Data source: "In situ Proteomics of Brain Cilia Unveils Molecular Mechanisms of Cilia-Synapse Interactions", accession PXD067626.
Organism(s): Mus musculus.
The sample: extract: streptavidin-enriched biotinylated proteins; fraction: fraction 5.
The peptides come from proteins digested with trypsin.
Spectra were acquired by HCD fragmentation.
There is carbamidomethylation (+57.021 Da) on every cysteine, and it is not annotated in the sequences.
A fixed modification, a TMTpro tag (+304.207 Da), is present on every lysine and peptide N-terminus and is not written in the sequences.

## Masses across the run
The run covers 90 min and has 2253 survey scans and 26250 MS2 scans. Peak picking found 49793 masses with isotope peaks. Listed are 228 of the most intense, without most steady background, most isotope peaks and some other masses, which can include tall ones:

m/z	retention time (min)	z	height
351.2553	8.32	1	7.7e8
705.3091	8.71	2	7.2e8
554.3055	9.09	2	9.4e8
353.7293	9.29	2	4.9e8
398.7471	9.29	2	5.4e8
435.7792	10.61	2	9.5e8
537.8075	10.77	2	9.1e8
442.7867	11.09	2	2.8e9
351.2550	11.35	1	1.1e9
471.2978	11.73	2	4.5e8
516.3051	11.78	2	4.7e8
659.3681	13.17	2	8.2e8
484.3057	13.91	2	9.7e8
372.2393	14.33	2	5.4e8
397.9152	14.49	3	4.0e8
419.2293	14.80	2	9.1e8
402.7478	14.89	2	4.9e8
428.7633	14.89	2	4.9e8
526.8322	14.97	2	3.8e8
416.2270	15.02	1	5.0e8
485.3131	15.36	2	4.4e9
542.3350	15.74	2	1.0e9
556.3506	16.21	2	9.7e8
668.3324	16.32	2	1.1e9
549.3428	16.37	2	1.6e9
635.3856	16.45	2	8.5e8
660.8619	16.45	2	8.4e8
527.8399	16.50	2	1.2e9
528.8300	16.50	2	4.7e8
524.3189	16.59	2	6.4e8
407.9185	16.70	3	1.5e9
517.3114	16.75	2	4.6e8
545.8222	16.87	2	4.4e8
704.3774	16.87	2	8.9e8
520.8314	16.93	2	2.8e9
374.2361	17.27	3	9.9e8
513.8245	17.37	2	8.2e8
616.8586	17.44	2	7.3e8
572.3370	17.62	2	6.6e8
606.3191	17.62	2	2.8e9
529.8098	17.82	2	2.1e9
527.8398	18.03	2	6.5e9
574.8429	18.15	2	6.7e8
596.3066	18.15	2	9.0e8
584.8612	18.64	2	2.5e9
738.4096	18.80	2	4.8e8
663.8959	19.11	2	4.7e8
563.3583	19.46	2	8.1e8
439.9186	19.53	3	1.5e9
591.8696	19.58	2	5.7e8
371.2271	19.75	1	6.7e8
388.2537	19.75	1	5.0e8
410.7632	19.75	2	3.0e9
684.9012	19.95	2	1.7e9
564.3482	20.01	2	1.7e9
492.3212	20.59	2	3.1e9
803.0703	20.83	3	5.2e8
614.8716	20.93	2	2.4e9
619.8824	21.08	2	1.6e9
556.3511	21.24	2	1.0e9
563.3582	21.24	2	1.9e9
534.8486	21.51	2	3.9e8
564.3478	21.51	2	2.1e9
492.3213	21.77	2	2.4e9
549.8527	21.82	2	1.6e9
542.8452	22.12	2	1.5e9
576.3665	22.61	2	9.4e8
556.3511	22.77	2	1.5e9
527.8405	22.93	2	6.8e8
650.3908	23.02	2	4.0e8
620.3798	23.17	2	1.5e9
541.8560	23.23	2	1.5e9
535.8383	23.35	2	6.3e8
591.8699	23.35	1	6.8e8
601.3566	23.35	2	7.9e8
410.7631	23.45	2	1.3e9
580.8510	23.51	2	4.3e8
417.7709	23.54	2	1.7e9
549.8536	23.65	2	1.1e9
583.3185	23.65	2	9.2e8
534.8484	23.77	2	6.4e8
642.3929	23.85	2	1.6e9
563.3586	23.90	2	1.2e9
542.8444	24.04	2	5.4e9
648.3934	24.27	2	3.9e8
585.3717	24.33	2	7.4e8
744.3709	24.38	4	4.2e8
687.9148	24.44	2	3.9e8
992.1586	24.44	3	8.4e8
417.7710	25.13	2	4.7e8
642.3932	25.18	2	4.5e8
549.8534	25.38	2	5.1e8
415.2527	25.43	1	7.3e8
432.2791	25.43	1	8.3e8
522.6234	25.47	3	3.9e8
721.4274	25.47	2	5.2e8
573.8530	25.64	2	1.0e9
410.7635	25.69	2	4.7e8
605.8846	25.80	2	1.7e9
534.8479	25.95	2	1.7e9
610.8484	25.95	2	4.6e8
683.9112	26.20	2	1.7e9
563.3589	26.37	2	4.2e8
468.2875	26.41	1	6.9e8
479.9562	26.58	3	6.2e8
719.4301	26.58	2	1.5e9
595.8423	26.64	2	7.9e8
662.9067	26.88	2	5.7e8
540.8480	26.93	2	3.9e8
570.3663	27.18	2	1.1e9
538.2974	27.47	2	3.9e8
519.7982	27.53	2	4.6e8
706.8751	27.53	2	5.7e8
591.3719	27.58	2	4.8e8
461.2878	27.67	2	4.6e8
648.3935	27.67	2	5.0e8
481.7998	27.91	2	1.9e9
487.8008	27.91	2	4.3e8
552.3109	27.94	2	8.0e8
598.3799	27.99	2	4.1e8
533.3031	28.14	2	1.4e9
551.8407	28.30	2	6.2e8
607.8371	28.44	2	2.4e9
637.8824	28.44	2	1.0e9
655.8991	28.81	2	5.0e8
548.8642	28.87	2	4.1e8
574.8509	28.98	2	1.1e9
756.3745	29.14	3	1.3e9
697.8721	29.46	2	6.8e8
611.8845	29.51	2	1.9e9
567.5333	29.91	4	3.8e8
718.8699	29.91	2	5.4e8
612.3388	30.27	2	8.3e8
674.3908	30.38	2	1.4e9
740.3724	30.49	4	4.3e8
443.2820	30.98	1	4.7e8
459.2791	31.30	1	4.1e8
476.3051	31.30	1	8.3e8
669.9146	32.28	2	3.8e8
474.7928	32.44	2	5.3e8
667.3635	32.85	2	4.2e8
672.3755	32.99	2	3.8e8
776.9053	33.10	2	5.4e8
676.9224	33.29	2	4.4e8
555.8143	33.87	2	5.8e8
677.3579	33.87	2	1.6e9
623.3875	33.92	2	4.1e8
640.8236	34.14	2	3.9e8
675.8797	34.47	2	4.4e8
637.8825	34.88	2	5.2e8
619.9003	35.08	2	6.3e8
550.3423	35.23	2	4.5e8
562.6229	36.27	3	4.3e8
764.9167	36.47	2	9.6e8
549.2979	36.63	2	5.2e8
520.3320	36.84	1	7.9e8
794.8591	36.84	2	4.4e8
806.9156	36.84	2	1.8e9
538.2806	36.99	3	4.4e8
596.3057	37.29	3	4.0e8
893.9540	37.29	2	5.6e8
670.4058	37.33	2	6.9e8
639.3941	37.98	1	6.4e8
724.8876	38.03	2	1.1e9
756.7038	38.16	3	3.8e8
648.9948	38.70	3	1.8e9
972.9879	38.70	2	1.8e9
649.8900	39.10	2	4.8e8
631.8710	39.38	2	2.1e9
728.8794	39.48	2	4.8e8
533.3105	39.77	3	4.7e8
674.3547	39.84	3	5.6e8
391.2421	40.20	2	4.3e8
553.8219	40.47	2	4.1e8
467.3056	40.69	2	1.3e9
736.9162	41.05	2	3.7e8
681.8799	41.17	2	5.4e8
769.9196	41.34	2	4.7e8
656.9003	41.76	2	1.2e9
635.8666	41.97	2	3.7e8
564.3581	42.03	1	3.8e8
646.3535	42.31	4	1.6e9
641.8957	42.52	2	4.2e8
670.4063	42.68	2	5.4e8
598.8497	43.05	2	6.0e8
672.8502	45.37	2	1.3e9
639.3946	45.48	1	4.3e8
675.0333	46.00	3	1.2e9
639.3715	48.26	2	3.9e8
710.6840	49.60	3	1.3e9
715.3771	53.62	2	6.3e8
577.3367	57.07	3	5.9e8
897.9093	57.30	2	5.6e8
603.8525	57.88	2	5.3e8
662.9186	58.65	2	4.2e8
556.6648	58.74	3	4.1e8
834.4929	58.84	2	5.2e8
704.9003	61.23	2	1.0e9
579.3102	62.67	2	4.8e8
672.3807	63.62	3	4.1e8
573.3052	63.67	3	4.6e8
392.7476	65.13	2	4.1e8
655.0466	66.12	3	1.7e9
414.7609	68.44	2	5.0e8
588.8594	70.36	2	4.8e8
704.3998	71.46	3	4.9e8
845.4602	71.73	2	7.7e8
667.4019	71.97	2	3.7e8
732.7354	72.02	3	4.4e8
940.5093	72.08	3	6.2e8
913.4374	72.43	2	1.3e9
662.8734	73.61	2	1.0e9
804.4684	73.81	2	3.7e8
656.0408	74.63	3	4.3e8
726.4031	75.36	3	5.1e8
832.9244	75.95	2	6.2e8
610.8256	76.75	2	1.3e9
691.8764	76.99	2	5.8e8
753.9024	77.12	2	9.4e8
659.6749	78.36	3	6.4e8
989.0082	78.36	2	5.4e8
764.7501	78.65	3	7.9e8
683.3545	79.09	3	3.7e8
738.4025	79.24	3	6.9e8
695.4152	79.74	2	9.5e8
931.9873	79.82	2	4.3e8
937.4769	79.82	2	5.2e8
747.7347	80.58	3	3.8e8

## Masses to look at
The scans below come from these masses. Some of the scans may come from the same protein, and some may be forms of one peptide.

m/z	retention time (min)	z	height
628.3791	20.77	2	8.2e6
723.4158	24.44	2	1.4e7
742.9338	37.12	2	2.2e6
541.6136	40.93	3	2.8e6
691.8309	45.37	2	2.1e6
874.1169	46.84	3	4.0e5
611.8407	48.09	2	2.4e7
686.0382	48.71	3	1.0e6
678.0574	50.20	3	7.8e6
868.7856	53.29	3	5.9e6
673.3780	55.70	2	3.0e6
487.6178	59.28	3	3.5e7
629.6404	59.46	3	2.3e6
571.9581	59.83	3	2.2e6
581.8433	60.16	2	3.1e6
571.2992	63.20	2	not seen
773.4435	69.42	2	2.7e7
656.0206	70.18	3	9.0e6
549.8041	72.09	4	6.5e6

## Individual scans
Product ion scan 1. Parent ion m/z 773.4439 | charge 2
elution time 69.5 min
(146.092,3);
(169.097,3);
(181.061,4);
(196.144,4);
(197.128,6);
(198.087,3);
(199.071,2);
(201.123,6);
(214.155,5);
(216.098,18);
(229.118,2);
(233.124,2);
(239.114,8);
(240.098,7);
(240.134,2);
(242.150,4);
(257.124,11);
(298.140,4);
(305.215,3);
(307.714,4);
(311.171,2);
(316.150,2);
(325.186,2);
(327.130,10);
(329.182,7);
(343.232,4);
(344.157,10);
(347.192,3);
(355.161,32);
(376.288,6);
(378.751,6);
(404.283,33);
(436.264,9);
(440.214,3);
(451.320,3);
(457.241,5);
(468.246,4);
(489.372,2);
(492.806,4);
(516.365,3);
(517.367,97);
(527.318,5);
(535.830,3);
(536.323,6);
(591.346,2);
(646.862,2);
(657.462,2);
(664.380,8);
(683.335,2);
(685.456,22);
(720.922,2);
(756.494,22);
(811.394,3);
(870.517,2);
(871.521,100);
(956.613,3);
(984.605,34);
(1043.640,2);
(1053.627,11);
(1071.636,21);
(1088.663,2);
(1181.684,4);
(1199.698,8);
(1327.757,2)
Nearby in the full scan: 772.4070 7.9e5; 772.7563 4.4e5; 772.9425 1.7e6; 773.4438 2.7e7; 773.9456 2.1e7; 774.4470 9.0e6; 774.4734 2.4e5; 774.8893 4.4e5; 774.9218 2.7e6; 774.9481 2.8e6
Ion assignments: 347.192: y3 | 404.283: b1 | 517.367: b2 | 685.456: b4 | 756.494: b5 | 871.521: b6 | 984.605: b7 | 1071.636: b8 | 1199.698: b9 | 1327.757: b10 | 201.123: y2-H2O | 329.182: y3-H2O | 457.241: y4-H2O | 1053.627: b8-H2O | 1181.684: b9-H2O | 376.288: a1 | 489.372: a2 | 657.462: a4 | 956.613: a7 | 1043.640: a8 | 169.097: internal-PA | 198.087: internal-SQ-H2O | 214.155: internal-QI-CO | 216.098: internal-SQ | 229.118: internal-DL | 240.134: internal-PAA | 242.150: internal-QI | 257.124: internal-QQ | 298.140: internal-DLS-H2O | 316.150: internal-DLS | 344.157: internal-SQQ | 355.161: internal-PAAD | 468.246: internal-PAADL | 305.215: intact tag
Best match: VIPAADLSQQIS
Confidence: 0.99
Protein: Glycogen phosphorylase, brain form (Pygb, Q8CI94)

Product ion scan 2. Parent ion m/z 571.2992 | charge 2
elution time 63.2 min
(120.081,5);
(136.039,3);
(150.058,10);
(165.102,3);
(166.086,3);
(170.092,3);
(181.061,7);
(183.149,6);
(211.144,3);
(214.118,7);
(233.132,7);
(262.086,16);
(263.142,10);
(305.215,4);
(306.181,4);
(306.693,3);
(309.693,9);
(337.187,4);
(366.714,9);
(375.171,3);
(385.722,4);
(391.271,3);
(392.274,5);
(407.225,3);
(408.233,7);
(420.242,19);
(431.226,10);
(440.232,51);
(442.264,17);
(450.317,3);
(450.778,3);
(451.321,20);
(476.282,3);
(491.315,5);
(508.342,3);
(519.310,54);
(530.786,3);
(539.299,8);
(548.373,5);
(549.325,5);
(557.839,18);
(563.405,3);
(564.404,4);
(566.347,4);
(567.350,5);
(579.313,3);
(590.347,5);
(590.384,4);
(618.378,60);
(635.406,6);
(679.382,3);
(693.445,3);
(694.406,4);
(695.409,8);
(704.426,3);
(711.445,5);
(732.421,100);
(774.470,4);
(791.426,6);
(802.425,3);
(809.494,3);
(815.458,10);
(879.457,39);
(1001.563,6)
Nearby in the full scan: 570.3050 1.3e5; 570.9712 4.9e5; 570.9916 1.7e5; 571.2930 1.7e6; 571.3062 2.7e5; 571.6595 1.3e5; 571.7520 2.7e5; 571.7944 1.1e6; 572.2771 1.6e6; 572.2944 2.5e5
Ion assignments: 150.058: y1 | 263.142: y2 | 420.242: b1 | 519.310: b2 | 618.378: b3 | 732.421: b4 | 879.457: b5 | 815.458: b5-CH4SO | 491.315: a2 | 590.384: a3 | 704.426: a4 | 539.299: parent-CH4SO++ | 214.118: internal-VN | 262.086: internal-NM[Oxidation] | 375.171: internal-NM[Oxidation]L | 305.215: intact tag
Best match: DVVNM[Oxidation]LM
Confidence: 0.99
Protein: Glycogen phosphorylase, brain form (Pygb, Q8CI94)

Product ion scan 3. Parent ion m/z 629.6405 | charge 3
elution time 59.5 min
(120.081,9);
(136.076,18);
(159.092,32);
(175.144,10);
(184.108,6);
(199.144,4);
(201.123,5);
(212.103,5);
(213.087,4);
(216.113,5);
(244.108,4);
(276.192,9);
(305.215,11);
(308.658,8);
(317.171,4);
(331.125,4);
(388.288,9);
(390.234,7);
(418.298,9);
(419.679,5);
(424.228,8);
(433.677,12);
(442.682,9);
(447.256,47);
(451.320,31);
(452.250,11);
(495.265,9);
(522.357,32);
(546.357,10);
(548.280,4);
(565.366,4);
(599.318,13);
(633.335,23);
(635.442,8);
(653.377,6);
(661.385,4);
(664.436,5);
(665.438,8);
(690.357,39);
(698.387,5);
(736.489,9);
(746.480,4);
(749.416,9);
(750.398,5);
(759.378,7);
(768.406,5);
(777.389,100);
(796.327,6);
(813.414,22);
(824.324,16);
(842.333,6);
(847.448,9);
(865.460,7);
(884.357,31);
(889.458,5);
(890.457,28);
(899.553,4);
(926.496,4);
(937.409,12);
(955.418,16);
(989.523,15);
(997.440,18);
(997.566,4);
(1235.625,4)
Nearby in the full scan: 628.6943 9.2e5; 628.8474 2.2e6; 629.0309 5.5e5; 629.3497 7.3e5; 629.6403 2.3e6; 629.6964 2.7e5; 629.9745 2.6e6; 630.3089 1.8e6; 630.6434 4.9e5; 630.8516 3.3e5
Ion assignments: -
Best match: no peptide assigned

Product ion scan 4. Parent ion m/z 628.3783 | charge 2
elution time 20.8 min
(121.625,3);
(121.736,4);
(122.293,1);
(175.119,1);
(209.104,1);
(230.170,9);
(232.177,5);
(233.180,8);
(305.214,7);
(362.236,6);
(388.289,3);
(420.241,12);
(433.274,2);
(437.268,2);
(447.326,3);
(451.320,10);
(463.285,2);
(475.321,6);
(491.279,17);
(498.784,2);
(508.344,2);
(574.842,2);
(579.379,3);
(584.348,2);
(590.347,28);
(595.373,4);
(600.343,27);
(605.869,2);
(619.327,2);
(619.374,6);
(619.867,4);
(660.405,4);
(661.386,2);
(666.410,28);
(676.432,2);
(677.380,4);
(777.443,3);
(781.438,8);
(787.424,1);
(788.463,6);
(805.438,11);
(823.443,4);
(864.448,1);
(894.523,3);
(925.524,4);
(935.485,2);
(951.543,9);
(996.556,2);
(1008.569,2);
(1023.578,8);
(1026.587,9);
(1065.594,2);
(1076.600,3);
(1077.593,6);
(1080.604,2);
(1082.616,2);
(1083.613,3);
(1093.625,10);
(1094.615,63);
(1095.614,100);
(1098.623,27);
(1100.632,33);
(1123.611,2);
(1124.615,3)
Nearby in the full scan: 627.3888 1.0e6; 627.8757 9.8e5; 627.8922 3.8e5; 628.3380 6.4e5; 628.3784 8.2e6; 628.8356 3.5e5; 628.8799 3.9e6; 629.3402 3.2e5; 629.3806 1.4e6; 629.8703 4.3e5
Ion assignments: 451.320: y1 | 508.344: y2 | 595.373: y3 | 894.523: y6 | 362.236: b1 | 433.274: b2 | 661.386: b4 | 805.438: b6 | 787.424: b6-H2O | 777.443: a6 | 619.374: parent-H2O++ | 619.867: parent-NH3++ | 305.214: intact tag
Best match: GALDSGK
Confidence: 0.90
Protein: BCL-6 corepressor-like protein 1 (Bcorl1, A2AQH4)

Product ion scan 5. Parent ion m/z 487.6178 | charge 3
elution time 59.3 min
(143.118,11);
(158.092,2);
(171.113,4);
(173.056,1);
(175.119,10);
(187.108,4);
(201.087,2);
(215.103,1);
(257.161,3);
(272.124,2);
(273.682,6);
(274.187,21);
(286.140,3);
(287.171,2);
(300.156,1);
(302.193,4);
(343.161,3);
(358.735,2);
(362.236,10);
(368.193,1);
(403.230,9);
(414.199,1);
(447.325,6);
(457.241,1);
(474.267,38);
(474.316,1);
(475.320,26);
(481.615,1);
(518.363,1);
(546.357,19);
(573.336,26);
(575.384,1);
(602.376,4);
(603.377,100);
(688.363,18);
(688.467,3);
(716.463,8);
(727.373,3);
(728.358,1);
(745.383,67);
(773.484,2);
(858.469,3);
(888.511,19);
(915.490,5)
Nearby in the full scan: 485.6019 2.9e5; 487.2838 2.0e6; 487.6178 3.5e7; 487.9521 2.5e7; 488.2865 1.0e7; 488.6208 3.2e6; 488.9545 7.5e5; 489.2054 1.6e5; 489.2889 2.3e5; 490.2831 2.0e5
Ion assignments: 175.119: y1 | 274.187: y2 | 403.230: y3 | 474.267: y4 | 573.336: y5 | 287.171: y5++ | 688.363: y6 | 745.383: y7 | 858.469: y8 | 915.490: y9 | 362.236: b1 | 475.320: b2 | 546.357: b3 | 603.377: b4 | 716.463: b5 | 773.484: b6 | 888.511: b7 | 158.092: y1-NH3 | 257.161: y2-NH3 | 457.241: y4-NH3 | 727.373: y7-H2O | 728.358: y7-NH3 | 447.325: a2 | 518.363: a3 | 575.384: a4 | 688.467: a5 | 481.615: parent-H2O+++ | 143.118: internal-GL-CO | 171.113: internal-GL | 173.056: internal-GD | 187.108: internal-DV-CO | 201.087: internal-AE | 215.103: internal-DV | 272.124: internal-GDV | 286.140: internal-LGD | 300.156: internal-VAE | 343.161: internal-GLGD
Best match: GIAGLGDVAEVR
Confidence: 0.99
Protein: Glycogen phosphorylase, brain form (Pygb, Q8CI94)

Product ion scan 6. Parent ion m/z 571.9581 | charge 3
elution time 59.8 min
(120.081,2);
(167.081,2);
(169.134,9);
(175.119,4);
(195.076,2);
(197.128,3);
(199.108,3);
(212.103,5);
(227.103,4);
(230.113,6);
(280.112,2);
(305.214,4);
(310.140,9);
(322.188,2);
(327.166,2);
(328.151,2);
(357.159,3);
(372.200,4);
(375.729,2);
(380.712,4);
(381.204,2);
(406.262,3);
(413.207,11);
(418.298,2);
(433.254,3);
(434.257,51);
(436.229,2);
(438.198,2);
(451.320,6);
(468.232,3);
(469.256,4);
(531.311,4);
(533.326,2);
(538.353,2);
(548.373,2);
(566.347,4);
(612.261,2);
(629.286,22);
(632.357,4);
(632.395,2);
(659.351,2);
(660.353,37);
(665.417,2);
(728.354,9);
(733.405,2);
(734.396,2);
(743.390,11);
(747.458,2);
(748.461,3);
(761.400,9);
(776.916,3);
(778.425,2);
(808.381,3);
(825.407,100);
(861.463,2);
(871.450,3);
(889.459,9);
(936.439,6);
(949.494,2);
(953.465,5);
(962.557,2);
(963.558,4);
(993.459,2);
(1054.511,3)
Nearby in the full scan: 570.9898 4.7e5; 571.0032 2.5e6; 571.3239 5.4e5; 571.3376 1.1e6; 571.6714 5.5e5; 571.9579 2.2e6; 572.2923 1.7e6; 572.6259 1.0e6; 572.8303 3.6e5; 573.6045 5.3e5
Ion assignments: 175.119: y1 | 322.188: y2 | 469.256: y3 | 629.286: y4 | 728.354: y5 | 825.407: y6 | 413.207: y6++ | 953.465: y7 | 1054.511: y8 | 434.257: b1 | 531.311: b2 | 660.353: b3 | 761.400: b4 | 889.459: b5 | 612.261: y4-NH3 | 808.381: y6-NH3 | 936.439: y7-NH3 | 743.390: b4-H2O | 871.450: b5-H2O | 406.262: a1 | 632.357: a3 | 733.405: a4 | 861.463: a5 | 169.134: internal-PV-CO | 197.128: internal-PV | 199.108: internal-PE-CO | 212.103: internal-TQ-H2O | 227.103: internal-PE | 230.113: internal-TQ | 310.140: internal-PET-H2O | 327.166: internal-TQP | 328.151: internal-PET | 357.159: internal-PVC | 120.081: immonium F | 305.214: intact tag
Best match: EPETQPVCFFR
Confidence: 0.99
Protein: Intercellular adhesion molecule 5 (Icam5, Q60625)

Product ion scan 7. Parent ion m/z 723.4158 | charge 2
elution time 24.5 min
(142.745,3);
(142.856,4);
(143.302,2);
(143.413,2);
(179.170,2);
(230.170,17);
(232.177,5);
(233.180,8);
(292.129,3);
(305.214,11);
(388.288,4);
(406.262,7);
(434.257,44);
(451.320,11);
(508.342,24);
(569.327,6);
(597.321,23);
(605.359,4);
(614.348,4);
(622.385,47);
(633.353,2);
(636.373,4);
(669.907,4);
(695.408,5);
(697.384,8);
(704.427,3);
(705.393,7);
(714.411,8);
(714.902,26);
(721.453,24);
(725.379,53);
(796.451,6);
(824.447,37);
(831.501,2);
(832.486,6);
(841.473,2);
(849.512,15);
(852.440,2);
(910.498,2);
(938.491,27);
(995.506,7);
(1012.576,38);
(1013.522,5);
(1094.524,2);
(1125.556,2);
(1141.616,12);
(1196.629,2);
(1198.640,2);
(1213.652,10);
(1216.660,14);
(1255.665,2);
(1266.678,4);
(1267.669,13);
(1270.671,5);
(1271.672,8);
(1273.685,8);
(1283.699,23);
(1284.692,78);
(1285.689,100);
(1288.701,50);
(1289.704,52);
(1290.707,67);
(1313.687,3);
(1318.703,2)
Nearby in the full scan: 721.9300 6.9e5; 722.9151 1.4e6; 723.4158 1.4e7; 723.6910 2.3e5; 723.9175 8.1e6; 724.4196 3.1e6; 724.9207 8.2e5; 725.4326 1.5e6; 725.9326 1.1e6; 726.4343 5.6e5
Ion assignments: 451.320: y1 | 508.342: y2 | 622.385: y3 | 721.453: y4 | 849.512: y5 | 1012.576: y6 | 434.257: b1 | 597.321: b2 | 725.379: b3 | 824.447: b4 | 938.491: b5 | 995.506: b6 | 605.359: y3-NH3 | 704.427: y4-NH3 | 832.486: y5-NH3 | 406.262: a1 | 569.327: a2 | 697.384: a3 | 796.451: a4 | 910.498: a5 | 714.411: parent-H2O++ | 714.902: parent-NH3++ | 292.129: internal-YQ | 305.214: intact tag
Best match: EYQVNGK
Confidence: 0.99
Protein: Septin-9 (Septin9, Q80UG5) (or a close relative)

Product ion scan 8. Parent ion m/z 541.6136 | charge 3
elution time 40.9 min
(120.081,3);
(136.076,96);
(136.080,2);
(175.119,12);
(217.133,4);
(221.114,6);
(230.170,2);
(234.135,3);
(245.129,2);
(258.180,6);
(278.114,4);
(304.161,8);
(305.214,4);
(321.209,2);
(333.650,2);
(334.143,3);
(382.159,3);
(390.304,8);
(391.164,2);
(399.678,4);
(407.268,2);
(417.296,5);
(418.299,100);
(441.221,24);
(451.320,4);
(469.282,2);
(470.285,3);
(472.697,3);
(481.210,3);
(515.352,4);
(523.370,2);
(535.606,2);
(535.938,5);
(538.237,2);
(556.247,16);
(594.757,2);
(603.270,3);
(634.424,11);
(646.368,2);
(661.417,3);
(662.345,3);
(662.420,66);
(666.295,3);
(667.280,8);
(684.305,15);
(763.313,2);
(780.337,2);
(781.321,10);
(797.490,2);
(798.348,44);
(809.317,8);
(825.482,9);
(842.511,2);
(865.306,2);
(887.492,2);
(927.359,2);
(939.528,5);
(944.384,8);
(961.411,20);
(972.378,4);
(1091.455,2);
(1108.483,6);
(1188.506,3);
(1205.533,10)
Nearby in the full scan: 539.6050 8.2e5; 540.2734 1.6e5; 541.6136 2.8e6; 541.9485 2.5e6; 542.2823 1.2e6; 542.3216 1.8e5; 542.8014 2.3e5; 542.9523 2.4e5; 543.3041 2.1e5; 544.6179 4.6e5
Ion assignments: 175.119: y1 | 304.161: y2 | 441.221: y3 | 221.114: y3++ | 556.247: y4 | 684.305: y5 | 798.348: y6 | 399.678: y6++ | 961.411: y7 | 481.210: y7++ | 1108.483: y8 | 1205.533: y9 | 603.270: y9++ | 418.299: b1 | 515.352: b2 | 662.420: b3 | 825.482: b4 | 939.528: b5 | 538.237: y4-H2O | 666.295: y5-H2O | 667.280: y5-NH3 | 333.650: y5-H2O++ | 334.143: y5-NH3++ | 780.337: y6-H2O | 781.321: y6-NH3 | 391.164: y6-NH3++ | 944.384: y7-NH3 | 472.697: y7-NH3++ | 1091.455: y8-NH3 | 1188.506: y9-NH3 | 594.757: y9-NH3++ | 390.304: a1 | 634.424: a3 | 797.490: a4 | 535.606: parent-H2O+++ | 535.938: parent-NH3+++ | 217.133: internal-PF-CO | 245.129: internal-PF | 278.114: internal-YN | 120.081: immonium F | 136.076: immonium Y | 305.214: intact tag
Best match: LPFYNQDHER
Confidence: 0.99
Protein: RAC-beta serine/threonine-protein kinase (Akt2, Q60823)

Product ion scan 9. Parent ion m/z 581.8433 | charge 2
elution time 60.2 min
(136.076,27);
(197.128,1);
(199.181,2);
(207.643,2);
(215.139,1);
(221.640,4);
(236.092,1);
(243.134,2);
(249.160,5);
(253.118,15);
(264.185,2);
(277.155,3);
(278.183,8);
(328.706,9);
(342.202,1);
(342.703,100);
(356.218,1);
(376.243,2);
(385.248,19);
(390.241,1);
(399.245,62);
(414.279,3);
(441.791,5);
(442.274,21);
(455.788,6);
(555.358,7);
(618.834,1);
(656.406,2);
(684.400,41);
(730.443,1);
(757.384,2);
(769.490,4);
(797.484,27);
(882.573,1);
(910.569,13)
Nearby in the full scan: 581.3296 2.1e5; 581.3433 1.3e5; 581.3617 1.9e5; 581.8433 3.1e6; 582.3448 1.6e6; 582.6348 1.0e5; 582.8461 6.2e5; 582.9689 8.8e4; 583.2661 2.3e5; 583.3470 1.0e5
Ion assignments: 253.118: y2 | 442.274: b1 | 555.358: b2 | 684.400: b3 | 797.484: b4 | 399.245: b4++ | 910.569: b5 | 455.788: b5++ | 390.241: b4-H2O++ | 414.279: a1 | 656.406: a3 | 769.490: a4 | 882.573: a5 | 215.139: internal-LE-CO | 243.134: internal-LE | 249.160: internal-IY-CO | 277.155: internal-IY | 356.218: internal-LEI | 136.076: immonium Y
Best match: HLEIIYA
Confidence: 0.95
Protein: Glycogen phosphorylase, brain form (Pygb, Q8CI94)

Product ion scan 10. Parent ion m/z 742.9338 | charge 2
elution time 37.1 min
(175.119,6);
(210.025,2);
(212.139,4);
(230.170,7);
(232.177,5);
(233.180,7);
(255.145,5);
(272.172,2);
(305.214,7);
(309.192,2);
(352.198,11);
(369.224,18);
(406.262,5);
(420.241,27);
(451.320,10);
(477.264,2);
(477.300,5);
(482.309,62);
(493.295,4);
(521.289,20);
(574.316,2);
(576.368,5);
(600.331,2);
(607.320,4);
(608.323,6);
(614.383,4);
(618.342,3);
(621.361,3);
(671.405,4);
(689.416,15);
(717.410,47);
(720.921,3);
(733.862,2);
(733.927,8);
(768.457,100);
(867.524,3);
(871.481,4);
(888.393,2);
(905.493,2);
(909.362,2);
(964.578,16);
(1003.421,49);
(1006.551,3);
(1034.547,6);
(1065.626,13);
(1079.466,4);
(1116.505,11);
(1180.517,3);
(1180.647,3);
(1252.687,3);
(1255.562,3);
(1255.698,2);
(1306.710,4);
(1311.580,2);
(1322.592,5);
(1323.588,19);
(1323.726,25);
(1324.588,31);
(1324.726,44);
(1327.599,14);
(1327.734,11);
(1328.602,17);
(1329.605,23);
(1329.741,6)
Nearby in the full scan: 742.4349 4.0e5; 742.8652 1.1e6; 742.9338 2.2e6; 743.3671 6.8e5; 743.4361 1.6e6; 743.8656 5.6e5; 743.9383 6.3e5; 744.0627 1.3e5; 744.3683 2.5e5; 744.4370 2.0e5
Ion assignments: 451.320: y1 | 614.383: y2 | 671.405: y3 | 768.457: y4 | 867.524: y5 | 964.578: y6 | 1065.626: y7 | 420.241: b1 | 521.289: b2 | 618.342: b3 | 717.410: b4 | 871.481: b6 | 1034.547: b7 | 600.331: b3-H2O | 493.295: a2 | 689.416: a4 | 1006.551: a7 | 733.927: parent-H2O++ | 305.214: intact tag
Best match: DTPVPGYK
Confidence: 0.99
Protein: Glycogen phosphorylase, brain form (Pygb, Q8CI94)

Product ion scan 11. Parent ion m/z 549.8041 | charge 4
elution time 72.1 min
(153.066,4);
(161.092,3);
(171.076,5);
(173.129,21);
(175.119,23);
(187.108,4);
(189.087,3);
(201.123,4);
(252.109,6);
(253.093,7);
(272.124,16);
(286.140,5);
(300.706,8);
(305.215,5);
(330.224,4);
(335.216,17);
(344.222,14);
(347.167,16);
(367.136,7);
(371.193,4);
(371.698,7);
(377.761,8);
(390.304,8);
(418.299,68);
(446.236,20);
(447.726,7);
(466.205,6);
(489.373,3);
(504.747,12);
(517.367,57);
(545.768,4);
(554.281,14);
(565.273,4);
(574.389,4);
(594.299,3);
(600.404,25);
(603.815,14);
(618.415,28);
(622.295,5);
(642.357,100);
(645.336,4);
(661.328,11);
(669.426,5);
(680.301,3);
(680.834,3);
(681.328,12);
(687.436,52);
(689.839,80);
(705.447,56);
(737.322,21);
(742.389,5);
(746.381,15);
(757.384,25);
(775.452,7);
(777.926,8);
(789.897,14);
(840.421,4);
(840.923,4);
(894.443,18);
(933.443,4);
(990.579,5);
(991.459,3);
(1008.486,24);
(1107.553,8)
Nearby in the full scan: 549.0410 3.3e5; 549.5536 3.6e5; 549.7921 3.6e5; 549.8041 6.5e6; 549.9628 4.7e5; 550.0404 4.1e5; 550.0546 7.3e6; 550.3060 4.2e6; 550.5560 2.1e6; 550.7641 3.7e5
Ion assignments: 175.119: y1 | 347.167: y3 | 446.236: y4 | 642.357: y6 | 757.384: y7 | 894.443: y8 | 447.726: y8++ | 1008.486: y9 | 504.747: y9++ | 1107.553: y10 | 554.281: y10++ | 603.815: y11++ | 661.328: y12++ | 689.839: y13++ | 746.381: y14++ | 789.897: y15++ | 840.421: y16++ | 418.299: b1 | 517.367: b2 | 618.415: b3 | 705.447: b4 | 990.579: b7 | 777.926: b12++ | 991.459: y9-NH3 | 545.768: y10-NH3++ | 680.834: y13-H2O++ | 681.328: y13-NH3++ | 600.404: b3-H2O | 687.436: b4-H2O | 390.304: a1 | 489.373: a2 | 161.092: internal-TS-CO | 171.076: internal-TS-H2O | 173.129: internal-VT-CO | 189.087: internal-TS | 201.123: internal-VT | 252.109: internal-NH | 253.093: internal-HD | 272.124: internal-GDV | 286.140: internal-IGD | 367.136: internal-NHD | 371.193: internal-GDVV | 466.205: internal-VNHD | 305.215: intact tag | 840.923: y16++ 13C
Best match: LVTSIGDVVNHDPVVGDR
Confidence: 0.99
Protein: Glycogen phosphorylase, brain form (Pygb, Q8CI94)

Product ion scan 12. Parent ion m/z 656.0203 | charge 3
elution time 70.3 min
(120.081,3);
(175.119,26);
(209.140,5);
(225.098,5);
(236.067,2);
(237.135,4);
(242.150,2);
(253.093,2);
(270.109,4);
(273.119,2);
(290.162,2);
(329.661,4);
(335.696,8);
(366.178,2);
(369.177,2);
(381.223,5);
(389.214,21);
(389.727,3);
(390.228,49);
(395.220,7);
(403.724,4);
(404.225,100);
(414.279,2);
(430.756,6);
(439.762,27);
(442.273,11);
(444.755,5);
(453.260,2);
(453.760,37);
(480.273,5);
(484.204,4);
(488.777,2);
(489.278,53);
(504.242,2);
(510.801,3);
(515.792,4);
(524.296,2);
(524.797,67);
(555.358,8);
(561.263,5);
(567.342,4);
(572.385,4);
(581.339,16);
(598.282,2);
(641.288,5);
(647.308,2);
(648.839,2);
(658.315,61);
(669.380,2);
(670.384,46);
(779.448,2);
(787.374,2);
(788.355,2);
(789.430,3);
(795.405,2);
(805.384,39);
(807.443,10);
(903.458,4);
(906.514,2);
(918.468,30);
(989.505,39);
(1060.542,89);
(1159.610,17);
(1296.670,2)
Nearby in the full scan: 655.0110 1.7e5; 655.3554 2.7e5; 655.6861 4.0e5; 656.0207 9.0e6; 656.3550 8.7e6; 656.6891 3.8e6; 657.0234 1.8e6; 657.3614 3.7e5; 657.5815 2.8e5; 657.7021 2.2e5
Ion assignments: 175.119: y1 | 389.214: y3 | 504.242: y4 | 561.263: y5 | 658.315: y6 | 329.661: y6++ | 805.384: y7 | 918.468: y8 | 989.505: y9 | 1060.542: y10 | 1159.610: y11 | 1296.670: y12 | 648.839: y12++ | 442.273: b1 | 555.358: b2 | 670.384: b3 | 335.696: b3++ | 807.443: b4 | 404.225: b4++ | 906.514: b5 | 453.760: b5++ | 489.278: b6++ | 524.797: b7++ | 581.339: b8++ | 789.430: b12++ | 273.119: y2-NH3 | 641.288: y6-NH3 | 787.374: y7-H2O | 788.355: y7-NH3 | 395.220: b4-H2O++ | 444.755: b5-H2O++ | 480.273: b6-H2O++ | 515.792: b7-H2O++ | 414.279: a1 | 779.448: a4 | 209.140: internal-HV-CO | 225.098: internal-DH-CO | 237.135: internal-HV | 242.150: internal-VAA | 253.093: internal-DH | 270.109: internal-PGD | 366.178: internal-LDH | 369.177: internal-PGDV | 484.204: internal-PGDVD | 120.081: immonium F
Best match: HLDHVAALFPGDVDR
Confidence: 0.99
Protein: Glycogen phosphorylase, brain form (Pygb, Q8CI94)

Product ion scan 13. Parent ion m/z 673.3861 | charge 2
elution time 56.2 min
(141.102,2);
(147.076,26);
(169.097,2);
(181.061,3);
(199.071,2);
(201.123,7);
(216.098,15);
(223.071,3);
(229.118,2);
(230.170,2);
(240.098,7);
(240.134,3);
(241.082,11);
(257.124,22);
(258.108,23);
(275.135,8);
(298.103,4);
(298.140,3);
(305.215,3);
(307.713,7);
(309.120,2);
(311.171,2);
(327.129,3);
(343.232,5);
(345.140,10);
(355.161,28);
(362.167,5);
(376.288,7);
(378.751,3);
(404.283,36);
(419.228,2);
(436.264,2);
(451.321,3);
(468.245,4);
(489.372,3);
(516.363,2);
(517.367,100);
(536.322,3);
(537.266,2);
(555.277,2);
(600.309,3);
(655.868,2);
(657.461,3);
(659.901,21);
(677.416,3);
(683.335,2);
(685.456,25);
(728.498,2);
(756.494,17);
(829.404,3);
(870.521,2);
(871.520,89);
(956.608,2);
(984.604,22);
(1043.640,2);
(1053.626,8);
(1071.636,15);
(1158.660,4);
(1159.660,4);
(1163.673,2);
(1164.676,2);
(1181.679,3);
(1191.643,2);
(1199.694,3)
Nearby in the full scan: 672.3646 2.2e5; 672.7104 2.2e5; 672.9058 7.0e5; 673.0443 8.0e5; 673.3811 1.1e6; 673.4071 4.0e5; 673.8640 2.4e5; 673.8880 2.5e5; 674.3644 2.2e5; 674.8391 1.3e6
Compared with scan 1, the neutral mass is about 200.12 Da lighter. The peaks in common include scan 1's b1, b2, b4, b5, b6, b7, b8 and b9. Shifted by that mass: scan 1's y3 to 147.076 (y1 here).
Ion assignments: 147.076: y1 | 275.135: y2 | 362.167: y3 | 829.404: y8 | 404.283: b1 | 517.367: b2 | 685.456: b4 | 756.494: b5 | 871.520: b6 | 984.604: b7 | 1071.636: b8 | 1199.694: b9 | 257.124: y2-H2O | 258.108: y2-NH3 | 345.140: y3-NH3 | 1053.626: b8-H2O | 1181.679: b9-H2O | 376.288: a1 | 489.372: a2 | 657.461: a4 | 728.498: a5 | 956.608: a7 | 1043.640: a8 | 141.102: internal-PA-CO | 169.097: internal-PA | 201.123: internal-LS | 216.098: internal-SQ | 229.118: internal-DL | 240.134: internal-PAA | 355.161: internal-PAAD | 468.245: internal-PAADL | 555.277: internal-PAADLS | 305.215: intact tag
Best match: VIPAADLSQQ
Confidence: 0.99
Protein: Glycogen phosphorylase, brain form (Pygb, Q8CI94)

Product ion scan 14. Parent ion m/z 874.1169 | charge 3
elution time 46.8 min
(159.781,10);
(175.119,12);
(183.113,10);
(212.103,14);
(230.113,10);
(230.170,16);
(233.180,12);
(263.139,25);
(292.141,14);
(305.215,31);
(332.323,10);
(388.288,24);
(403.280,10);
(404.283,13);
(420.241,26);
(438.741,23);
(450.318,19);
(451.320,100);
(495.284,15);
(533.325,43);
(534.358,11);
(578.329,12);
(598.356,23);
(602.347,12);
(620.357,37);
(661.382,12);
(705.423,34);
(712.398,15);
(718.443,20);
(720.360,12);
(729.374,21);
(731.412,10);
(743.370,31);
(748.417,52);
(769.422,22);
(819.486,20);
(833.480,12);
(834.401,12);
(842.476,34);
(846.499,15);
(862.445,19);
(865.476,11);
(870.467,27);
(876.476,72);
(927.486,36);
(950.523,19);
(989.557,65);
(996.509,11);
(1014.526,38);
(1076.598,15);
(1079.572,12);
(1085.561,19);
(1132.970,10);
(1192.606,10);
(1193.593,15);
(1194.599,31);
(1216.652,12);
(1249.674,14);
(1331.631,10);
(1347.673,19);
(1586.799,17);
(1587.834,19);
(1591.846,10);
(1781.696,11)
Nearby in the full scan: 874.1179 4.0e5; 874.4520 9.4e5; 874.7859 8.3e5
Ion assignments: 451.320: y1 | 598.356: y2 | 712.398: y3 | 769.422: y4 | 870.467: y5 | 927.486: y6 | 1014.526: y7 | 1085.561: y8 | 420.241: b1 | 533.325: b2 | 620.357: b3 | 748.417: b4 | 876.476: b5 | 989.557: b6 | 1076.598: b7 | 534.358: y2-CH4SO | 705.423: y4-CH4SO | 950.523: y7-CH4SO | 996.509: y7-H2O | 602.347: b3-H2O | 212.103: internal-TAG-H2O | 230.113: internal-TAG | 305.215: intact tag
Best match: DLSQQISTAGTEASGTGNM[Oxidation]K
Confidence: 0.99
Protein: Glycogen phosphorylase, brain form (Pygb, Q8CI94)

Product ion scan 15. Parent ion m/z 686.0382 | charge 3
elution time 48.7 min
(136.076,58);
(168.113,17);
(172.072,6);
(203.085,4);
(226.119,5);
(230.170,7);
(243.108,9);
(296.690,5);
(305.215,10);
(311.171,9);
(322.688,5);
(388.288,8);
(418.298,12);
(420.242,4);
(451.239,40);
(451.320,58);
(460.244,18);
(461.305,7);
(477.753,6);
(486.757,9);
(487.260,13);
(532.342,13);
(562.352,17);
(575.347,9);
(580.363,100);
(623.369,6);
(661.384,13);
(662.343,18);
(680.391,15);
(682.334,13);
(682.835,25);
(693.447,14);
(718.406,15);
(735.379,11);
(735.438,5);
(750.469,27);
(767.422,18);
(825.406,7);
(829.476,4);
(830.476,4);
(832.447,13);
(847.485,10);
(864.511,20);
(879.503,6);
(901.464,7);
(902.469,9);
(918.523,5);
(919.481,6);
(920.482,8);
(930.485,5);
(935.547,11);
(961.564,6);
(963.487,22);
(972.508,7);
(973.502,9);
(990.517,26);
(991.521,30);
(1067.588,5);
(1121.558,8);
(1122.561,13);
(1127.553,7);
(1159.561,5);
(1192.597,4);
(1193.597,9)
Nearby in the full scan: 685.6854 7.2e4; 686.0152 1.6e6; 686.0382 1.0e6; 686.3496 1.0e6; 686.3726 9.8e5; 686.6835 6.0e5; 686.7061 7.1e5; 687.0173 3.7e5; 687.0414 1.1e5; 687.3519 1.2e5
Ion assignments: 451.320: y1 | 580.363: y2 | 693.447: y3 | 750.469: y4 | 864.511: y5 | 935.547: y6 | 418.298: b1 | 532.342: b2 | 661.384: b3 | 718.406: b4 | 832.447: b5 | 919.481: b6 | 990.517: b7 | 1121.558: b8 | 1192.597: b9 | 562.352: y2-H2O | 847.485: y5-NH3 | 918.523: y6-NH3 | 901.464: b6-H2O | 972.508: b7-H2O | 172.072: internal-GN | 203.085: internal-AM | 243.108: internal-ANG | 305.215: intact tag | 991.521: b7 13C
Best match: LNEGNSAMANGIEK
Confidence: 0.99
Protein: Septin-9 (Septin9, Q80UG5)

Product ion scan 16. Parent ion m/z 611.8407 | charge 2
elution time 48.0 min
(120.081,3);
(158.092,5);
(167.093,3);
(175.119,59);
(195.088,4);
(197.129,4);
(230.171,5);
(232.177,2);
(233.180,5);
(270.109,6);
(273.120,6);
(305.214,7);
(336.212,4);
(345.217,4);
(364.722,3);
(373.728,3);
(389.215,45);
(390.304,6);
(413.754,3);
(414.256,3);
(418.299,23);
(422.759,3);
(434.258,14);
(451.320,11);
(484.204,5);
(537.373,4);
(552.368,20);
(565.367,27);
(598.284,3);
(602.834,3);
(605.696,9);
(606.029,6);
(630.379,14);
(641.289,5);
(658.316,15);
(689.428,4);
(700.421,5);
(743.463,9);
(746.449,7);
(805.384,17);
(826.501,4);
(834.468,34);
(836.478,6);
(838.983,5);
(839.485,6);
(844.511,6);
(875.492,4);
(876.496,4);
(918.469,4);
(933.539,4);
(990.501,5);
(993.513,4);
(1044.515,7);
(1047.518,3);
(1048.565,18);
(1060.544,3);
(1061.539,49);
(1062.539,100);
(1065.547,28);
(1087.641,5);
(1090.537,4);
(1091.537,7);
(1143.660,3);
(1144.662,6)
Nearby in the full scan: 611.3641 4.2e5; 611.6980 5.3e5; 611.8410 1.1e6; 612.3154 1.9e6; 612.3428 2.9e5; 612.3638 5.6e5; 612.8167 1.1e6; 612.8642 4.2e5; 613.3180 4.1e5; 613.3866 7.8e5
Compared with scan 12, this peptide measures about 743.37 Da lighter. The peaks in common include scan 12's y1, y3, y6 and y7.
Ion assignments: 175.119: y1 | 389.215: y3 | 658.316: y6 | 805.384: y7 | 418.299: b1 | 565.367: b2 | 834.468: b5 | 933.539: b6 | 1048.565: b7 | 158.092: y1-NH3 | 273.120: y2-NH3 | 641.289: y6-NH3 | 390.304: a1 | 537.373: a2 | 602.834: parent-H2O++ | 270.109: internal-PGD | 484.204: internal-PGDVD | 120.081: immonium F | 305.214: intact tag
Best match: LFPGDVDR
Confidence: 0.98
Protein: Glycogen phosphorylase, brain form (Pygb, Q8CI94)

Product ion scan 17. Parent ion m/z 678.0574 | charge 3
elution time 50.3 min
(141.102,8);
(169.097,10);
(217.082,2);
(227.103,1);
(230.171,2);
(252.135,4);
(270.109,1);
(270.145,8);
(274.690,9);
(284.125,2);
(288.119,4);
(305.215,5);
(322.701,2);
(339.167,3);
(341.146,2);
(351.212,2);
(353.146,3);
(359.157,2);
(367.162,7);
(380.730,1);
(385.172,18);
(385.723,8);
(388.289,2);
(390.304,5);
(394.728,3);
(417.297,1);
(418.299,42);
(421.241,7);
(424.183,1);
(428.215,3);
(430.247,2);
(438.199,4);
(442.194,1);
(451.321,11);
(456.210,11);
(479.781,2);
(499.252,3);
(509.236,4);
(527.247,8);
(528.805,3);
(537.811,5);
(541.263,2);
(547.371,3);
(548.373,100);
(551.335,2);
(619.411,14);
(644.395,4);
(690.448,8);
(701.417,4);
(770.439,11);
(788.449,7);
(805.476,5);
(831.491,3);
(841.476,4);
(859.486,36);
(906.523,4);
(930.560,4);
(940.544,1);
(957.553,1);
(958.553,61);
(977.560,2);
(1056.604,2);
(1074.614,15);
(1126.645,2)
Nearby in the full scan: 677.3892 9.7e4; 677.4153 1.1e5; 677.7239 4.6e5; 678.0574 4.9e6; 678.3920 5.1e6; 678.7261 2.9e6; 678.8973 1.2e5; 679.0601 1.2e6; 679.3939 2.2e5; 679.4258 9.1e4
Ion assignments: 451.321: y1 | 548.373: y2 | 274.690: y2++ | 619.411: y3 | 690.448: y4 | 805.476: y5 | 906.523: y6 | 977.560: y7 | 1074.614: y8 | 537.811: y8++ | 418.299: b1 | 644.395: b3 | 701.417: b4 | 788.449: b5 | 859.486: b6 | 958.553: b7 | 1126.645: b9 | 394.728: y5-NH3++ | 1056.604: y8-H2O | 528.805: y8-H2O++ | 770.439: b5-H2O | 841.476: b6-H2O | 940.544: b7-H2O | 390.304: a1 | 831.491: a6 | 930.560: a7 | 141.102: internal-PA-CO | 169.097: internal-PA | 217.082: internal-TD | 227.103: internal-PE | 252.135: internal-PAT-H2O | 270.109: internal-ATD-H2O | 270.145: internal-PAT | 284.125: internal-PEG | 288.119: internal-ATD | 359.157: internal-ATDA | 385.172: internal-PATD | 442.194: internal-PEGSA | 456.210: internal-PATDA | 527.247: internal-PATDAA | 541.263: internal-PEGSAV | 305.215: intact tag
Best match: IPEGSAVPATDAAPK
Confidence: 0.99
Protein: Septin-9 (Septin9, Q80UG5)

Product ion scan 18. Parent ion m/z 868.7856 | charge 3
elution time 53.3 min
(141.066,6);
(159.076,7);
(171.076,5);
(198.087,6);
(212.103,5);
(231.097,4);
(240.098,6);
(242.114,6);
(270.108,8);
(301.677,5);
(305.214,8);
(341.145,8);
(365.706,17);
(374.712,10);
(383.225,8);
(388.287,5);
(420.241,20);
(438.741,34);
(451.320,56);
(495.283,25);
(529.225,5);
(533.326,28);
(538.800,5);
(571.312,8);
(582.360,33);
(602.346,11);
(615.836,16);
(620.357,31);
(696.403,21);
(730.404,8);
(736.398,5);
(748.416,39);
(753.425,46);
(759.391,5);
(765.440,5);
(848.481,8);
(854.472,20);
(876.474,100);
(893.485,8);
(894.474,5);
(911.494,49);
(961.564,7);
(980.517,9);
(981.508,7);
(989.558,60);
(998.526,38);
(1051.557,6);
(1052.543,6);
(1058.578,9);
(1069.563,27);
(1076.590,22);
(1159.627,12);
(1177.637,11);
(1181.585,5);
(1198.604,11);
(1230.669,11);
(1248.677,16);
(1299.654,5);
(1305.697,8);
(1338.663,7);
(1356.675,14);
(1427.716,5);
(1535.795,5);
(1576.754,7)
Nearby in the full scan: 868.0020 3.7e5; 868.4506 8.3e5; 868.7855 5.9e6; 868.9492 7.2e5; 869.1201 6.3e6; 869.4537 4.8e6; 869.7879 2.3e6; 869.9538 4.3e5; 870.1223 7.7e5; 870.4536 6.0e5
Against scan 14, the neutral mass is about 15.99 Da lighter. The peaks in common include scan 14's b1, b2, b3, b4, b5, b6, b7 and y1. Moved by the same mass: that scan's y2 to 582.360, y3 to 696.403, y4 to 753.425, y5 to 854.472, y6 to 911.494.
Ion assignments: 451.320: y1 | 582.360: y2 | 696.403: y3 | 753.425: y4 | 854.472: y5 | 911.494: y6 | 998.526: y7 | 1069.563: y8 | 1198.604: y9 | 1299.654: y10 | 1356.675: y11 | 1427.716: y12 | 420.241: b1 | 533.326: b2 | 620.357: b3 | 748.416: b4 | 876.474: b5 | 989.558: b6 | 1076.590: b7 | 1177.637: b8 | 1248.677: b9 | 1305.697: b10 | 1535.795: b12 | 736.398: y4-NH3 | 893.485: y6-H2O | 894.474: y6-NH3 | 980.517: y7-H2O | 981.508: y7-NH3 | 1051.557: y8-H2O | 1052.543: y8-NH3 | 1181.585: y9-NH3 | 1338.663: y11-H2O | 602.346: b3-H2O | 730.404: b4-H2O | 1058.578: b7-H2O | 1159.627: b8-H2O | 1230.669: b9-H2O | 848.481: a5 | 961.564: a6 | 141.066: internal-GT-H2O | 159.076: internal-GT | 231.097: internal-TE | 305.214: intact tag
Best match: DLSQQISTAGTEASGTGNMK
Confidence: 0.99
Protein: Glycogen phosphorylase, brain form (Pygb, Q8CI94)

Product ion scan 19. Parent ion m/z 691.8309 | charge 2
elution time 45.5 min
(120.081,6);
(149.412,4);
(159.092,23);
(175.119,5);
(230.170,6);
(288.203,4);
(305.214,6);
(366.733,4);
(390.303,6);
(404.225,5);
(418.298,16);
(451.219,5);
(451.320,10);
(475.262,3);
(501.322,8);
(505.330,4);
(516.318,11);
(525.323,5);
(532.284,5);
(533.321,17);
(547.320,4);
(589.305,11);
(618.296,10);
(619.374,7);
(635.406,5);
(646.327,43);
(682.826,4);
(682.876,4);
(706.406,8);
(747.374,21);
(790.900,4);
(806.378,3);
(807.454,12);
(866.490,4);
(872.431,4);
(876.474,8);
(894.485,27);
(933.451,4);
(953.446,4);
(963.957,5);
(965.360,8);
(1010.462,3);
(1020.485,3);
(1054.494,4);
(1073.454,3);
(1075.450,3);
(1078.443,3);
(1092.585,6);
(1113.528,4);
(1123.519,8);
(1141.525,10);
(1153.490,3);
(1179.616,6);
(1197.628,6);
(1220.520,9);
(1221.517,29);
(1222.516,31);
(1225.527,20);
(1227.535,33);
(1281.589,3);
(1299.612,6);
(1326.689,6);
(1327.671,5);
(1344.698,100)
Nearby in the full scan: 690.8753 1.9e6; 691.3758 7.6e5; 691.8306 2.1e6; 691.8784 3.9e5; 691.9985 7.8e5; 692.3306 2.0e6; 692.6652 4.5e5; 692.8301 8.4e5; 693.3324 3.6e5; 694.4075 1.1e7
Ion assignments: -
Best match: unidentified

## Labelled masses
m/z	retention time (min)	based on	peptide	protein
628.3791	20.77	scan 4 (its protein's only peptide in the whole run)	GALDSGK	Bcorl1 (rests on one peptide)
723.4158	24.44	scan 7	EYQVNGK	Septin9 (or a close relative)
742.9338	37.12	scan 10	DTPVPGYK	Pygb
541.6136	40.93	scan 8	LPFYNQDHER	Akt2
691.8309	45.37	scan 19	unlabelled	-
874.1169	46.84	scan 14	DLSQQISTAGTEASGTGNM[Oxidation]K	Pygb
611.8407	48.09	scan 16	LFPGDVDR	Pygb
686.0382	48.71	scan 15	LNEGNSAMANGIEK	Septin9
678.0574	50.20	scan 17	IPEGSAVPATDAAPK	Septin9
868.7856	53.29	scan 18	DLSQQISTAGTEASGTGNMK	Pygb
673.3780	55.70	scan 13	VIPAADLSQQ	Pygb
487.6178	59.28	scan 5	GIAGLGDVAEVR	Pygb
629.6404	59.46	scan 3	unlabelled	-
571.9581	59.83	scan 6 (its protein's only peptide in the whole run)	EPETQPVCFFR	Icam5 (rests on one peptide)
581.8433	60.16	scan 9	HLEIIYA	Pygb
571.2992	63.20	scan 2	DVVNM[Oxidation]LM	Pygb
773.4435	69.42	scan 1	VIPAADLSQQIS	Pygb
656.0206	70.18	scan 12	HLDHVAALFPGDVDR	Pygb
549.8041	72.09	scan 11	LVTSIGDVVNHDPVVGDR	Pygb

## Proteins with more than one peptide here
- Scans 1, 2, 5, 9, 10, 11, 12, 13, 14, 16 and 18: 10 peptides of Glycogen phosphorylase, brain form (Pygb, Q8CI94). These scans cover residues 18-29, 228-235, 400-406, 411-425, 623-640, 657-681 and 761-767 of its 843 residues.
- Scans 7, 15 and 17: 3 peptides of Septin-9 (Septin9, Q80UG5). These scans cover residues 173-187, 503-509 and 563-576 of its 583 residues. 1 of the peptides could also come from a close relative.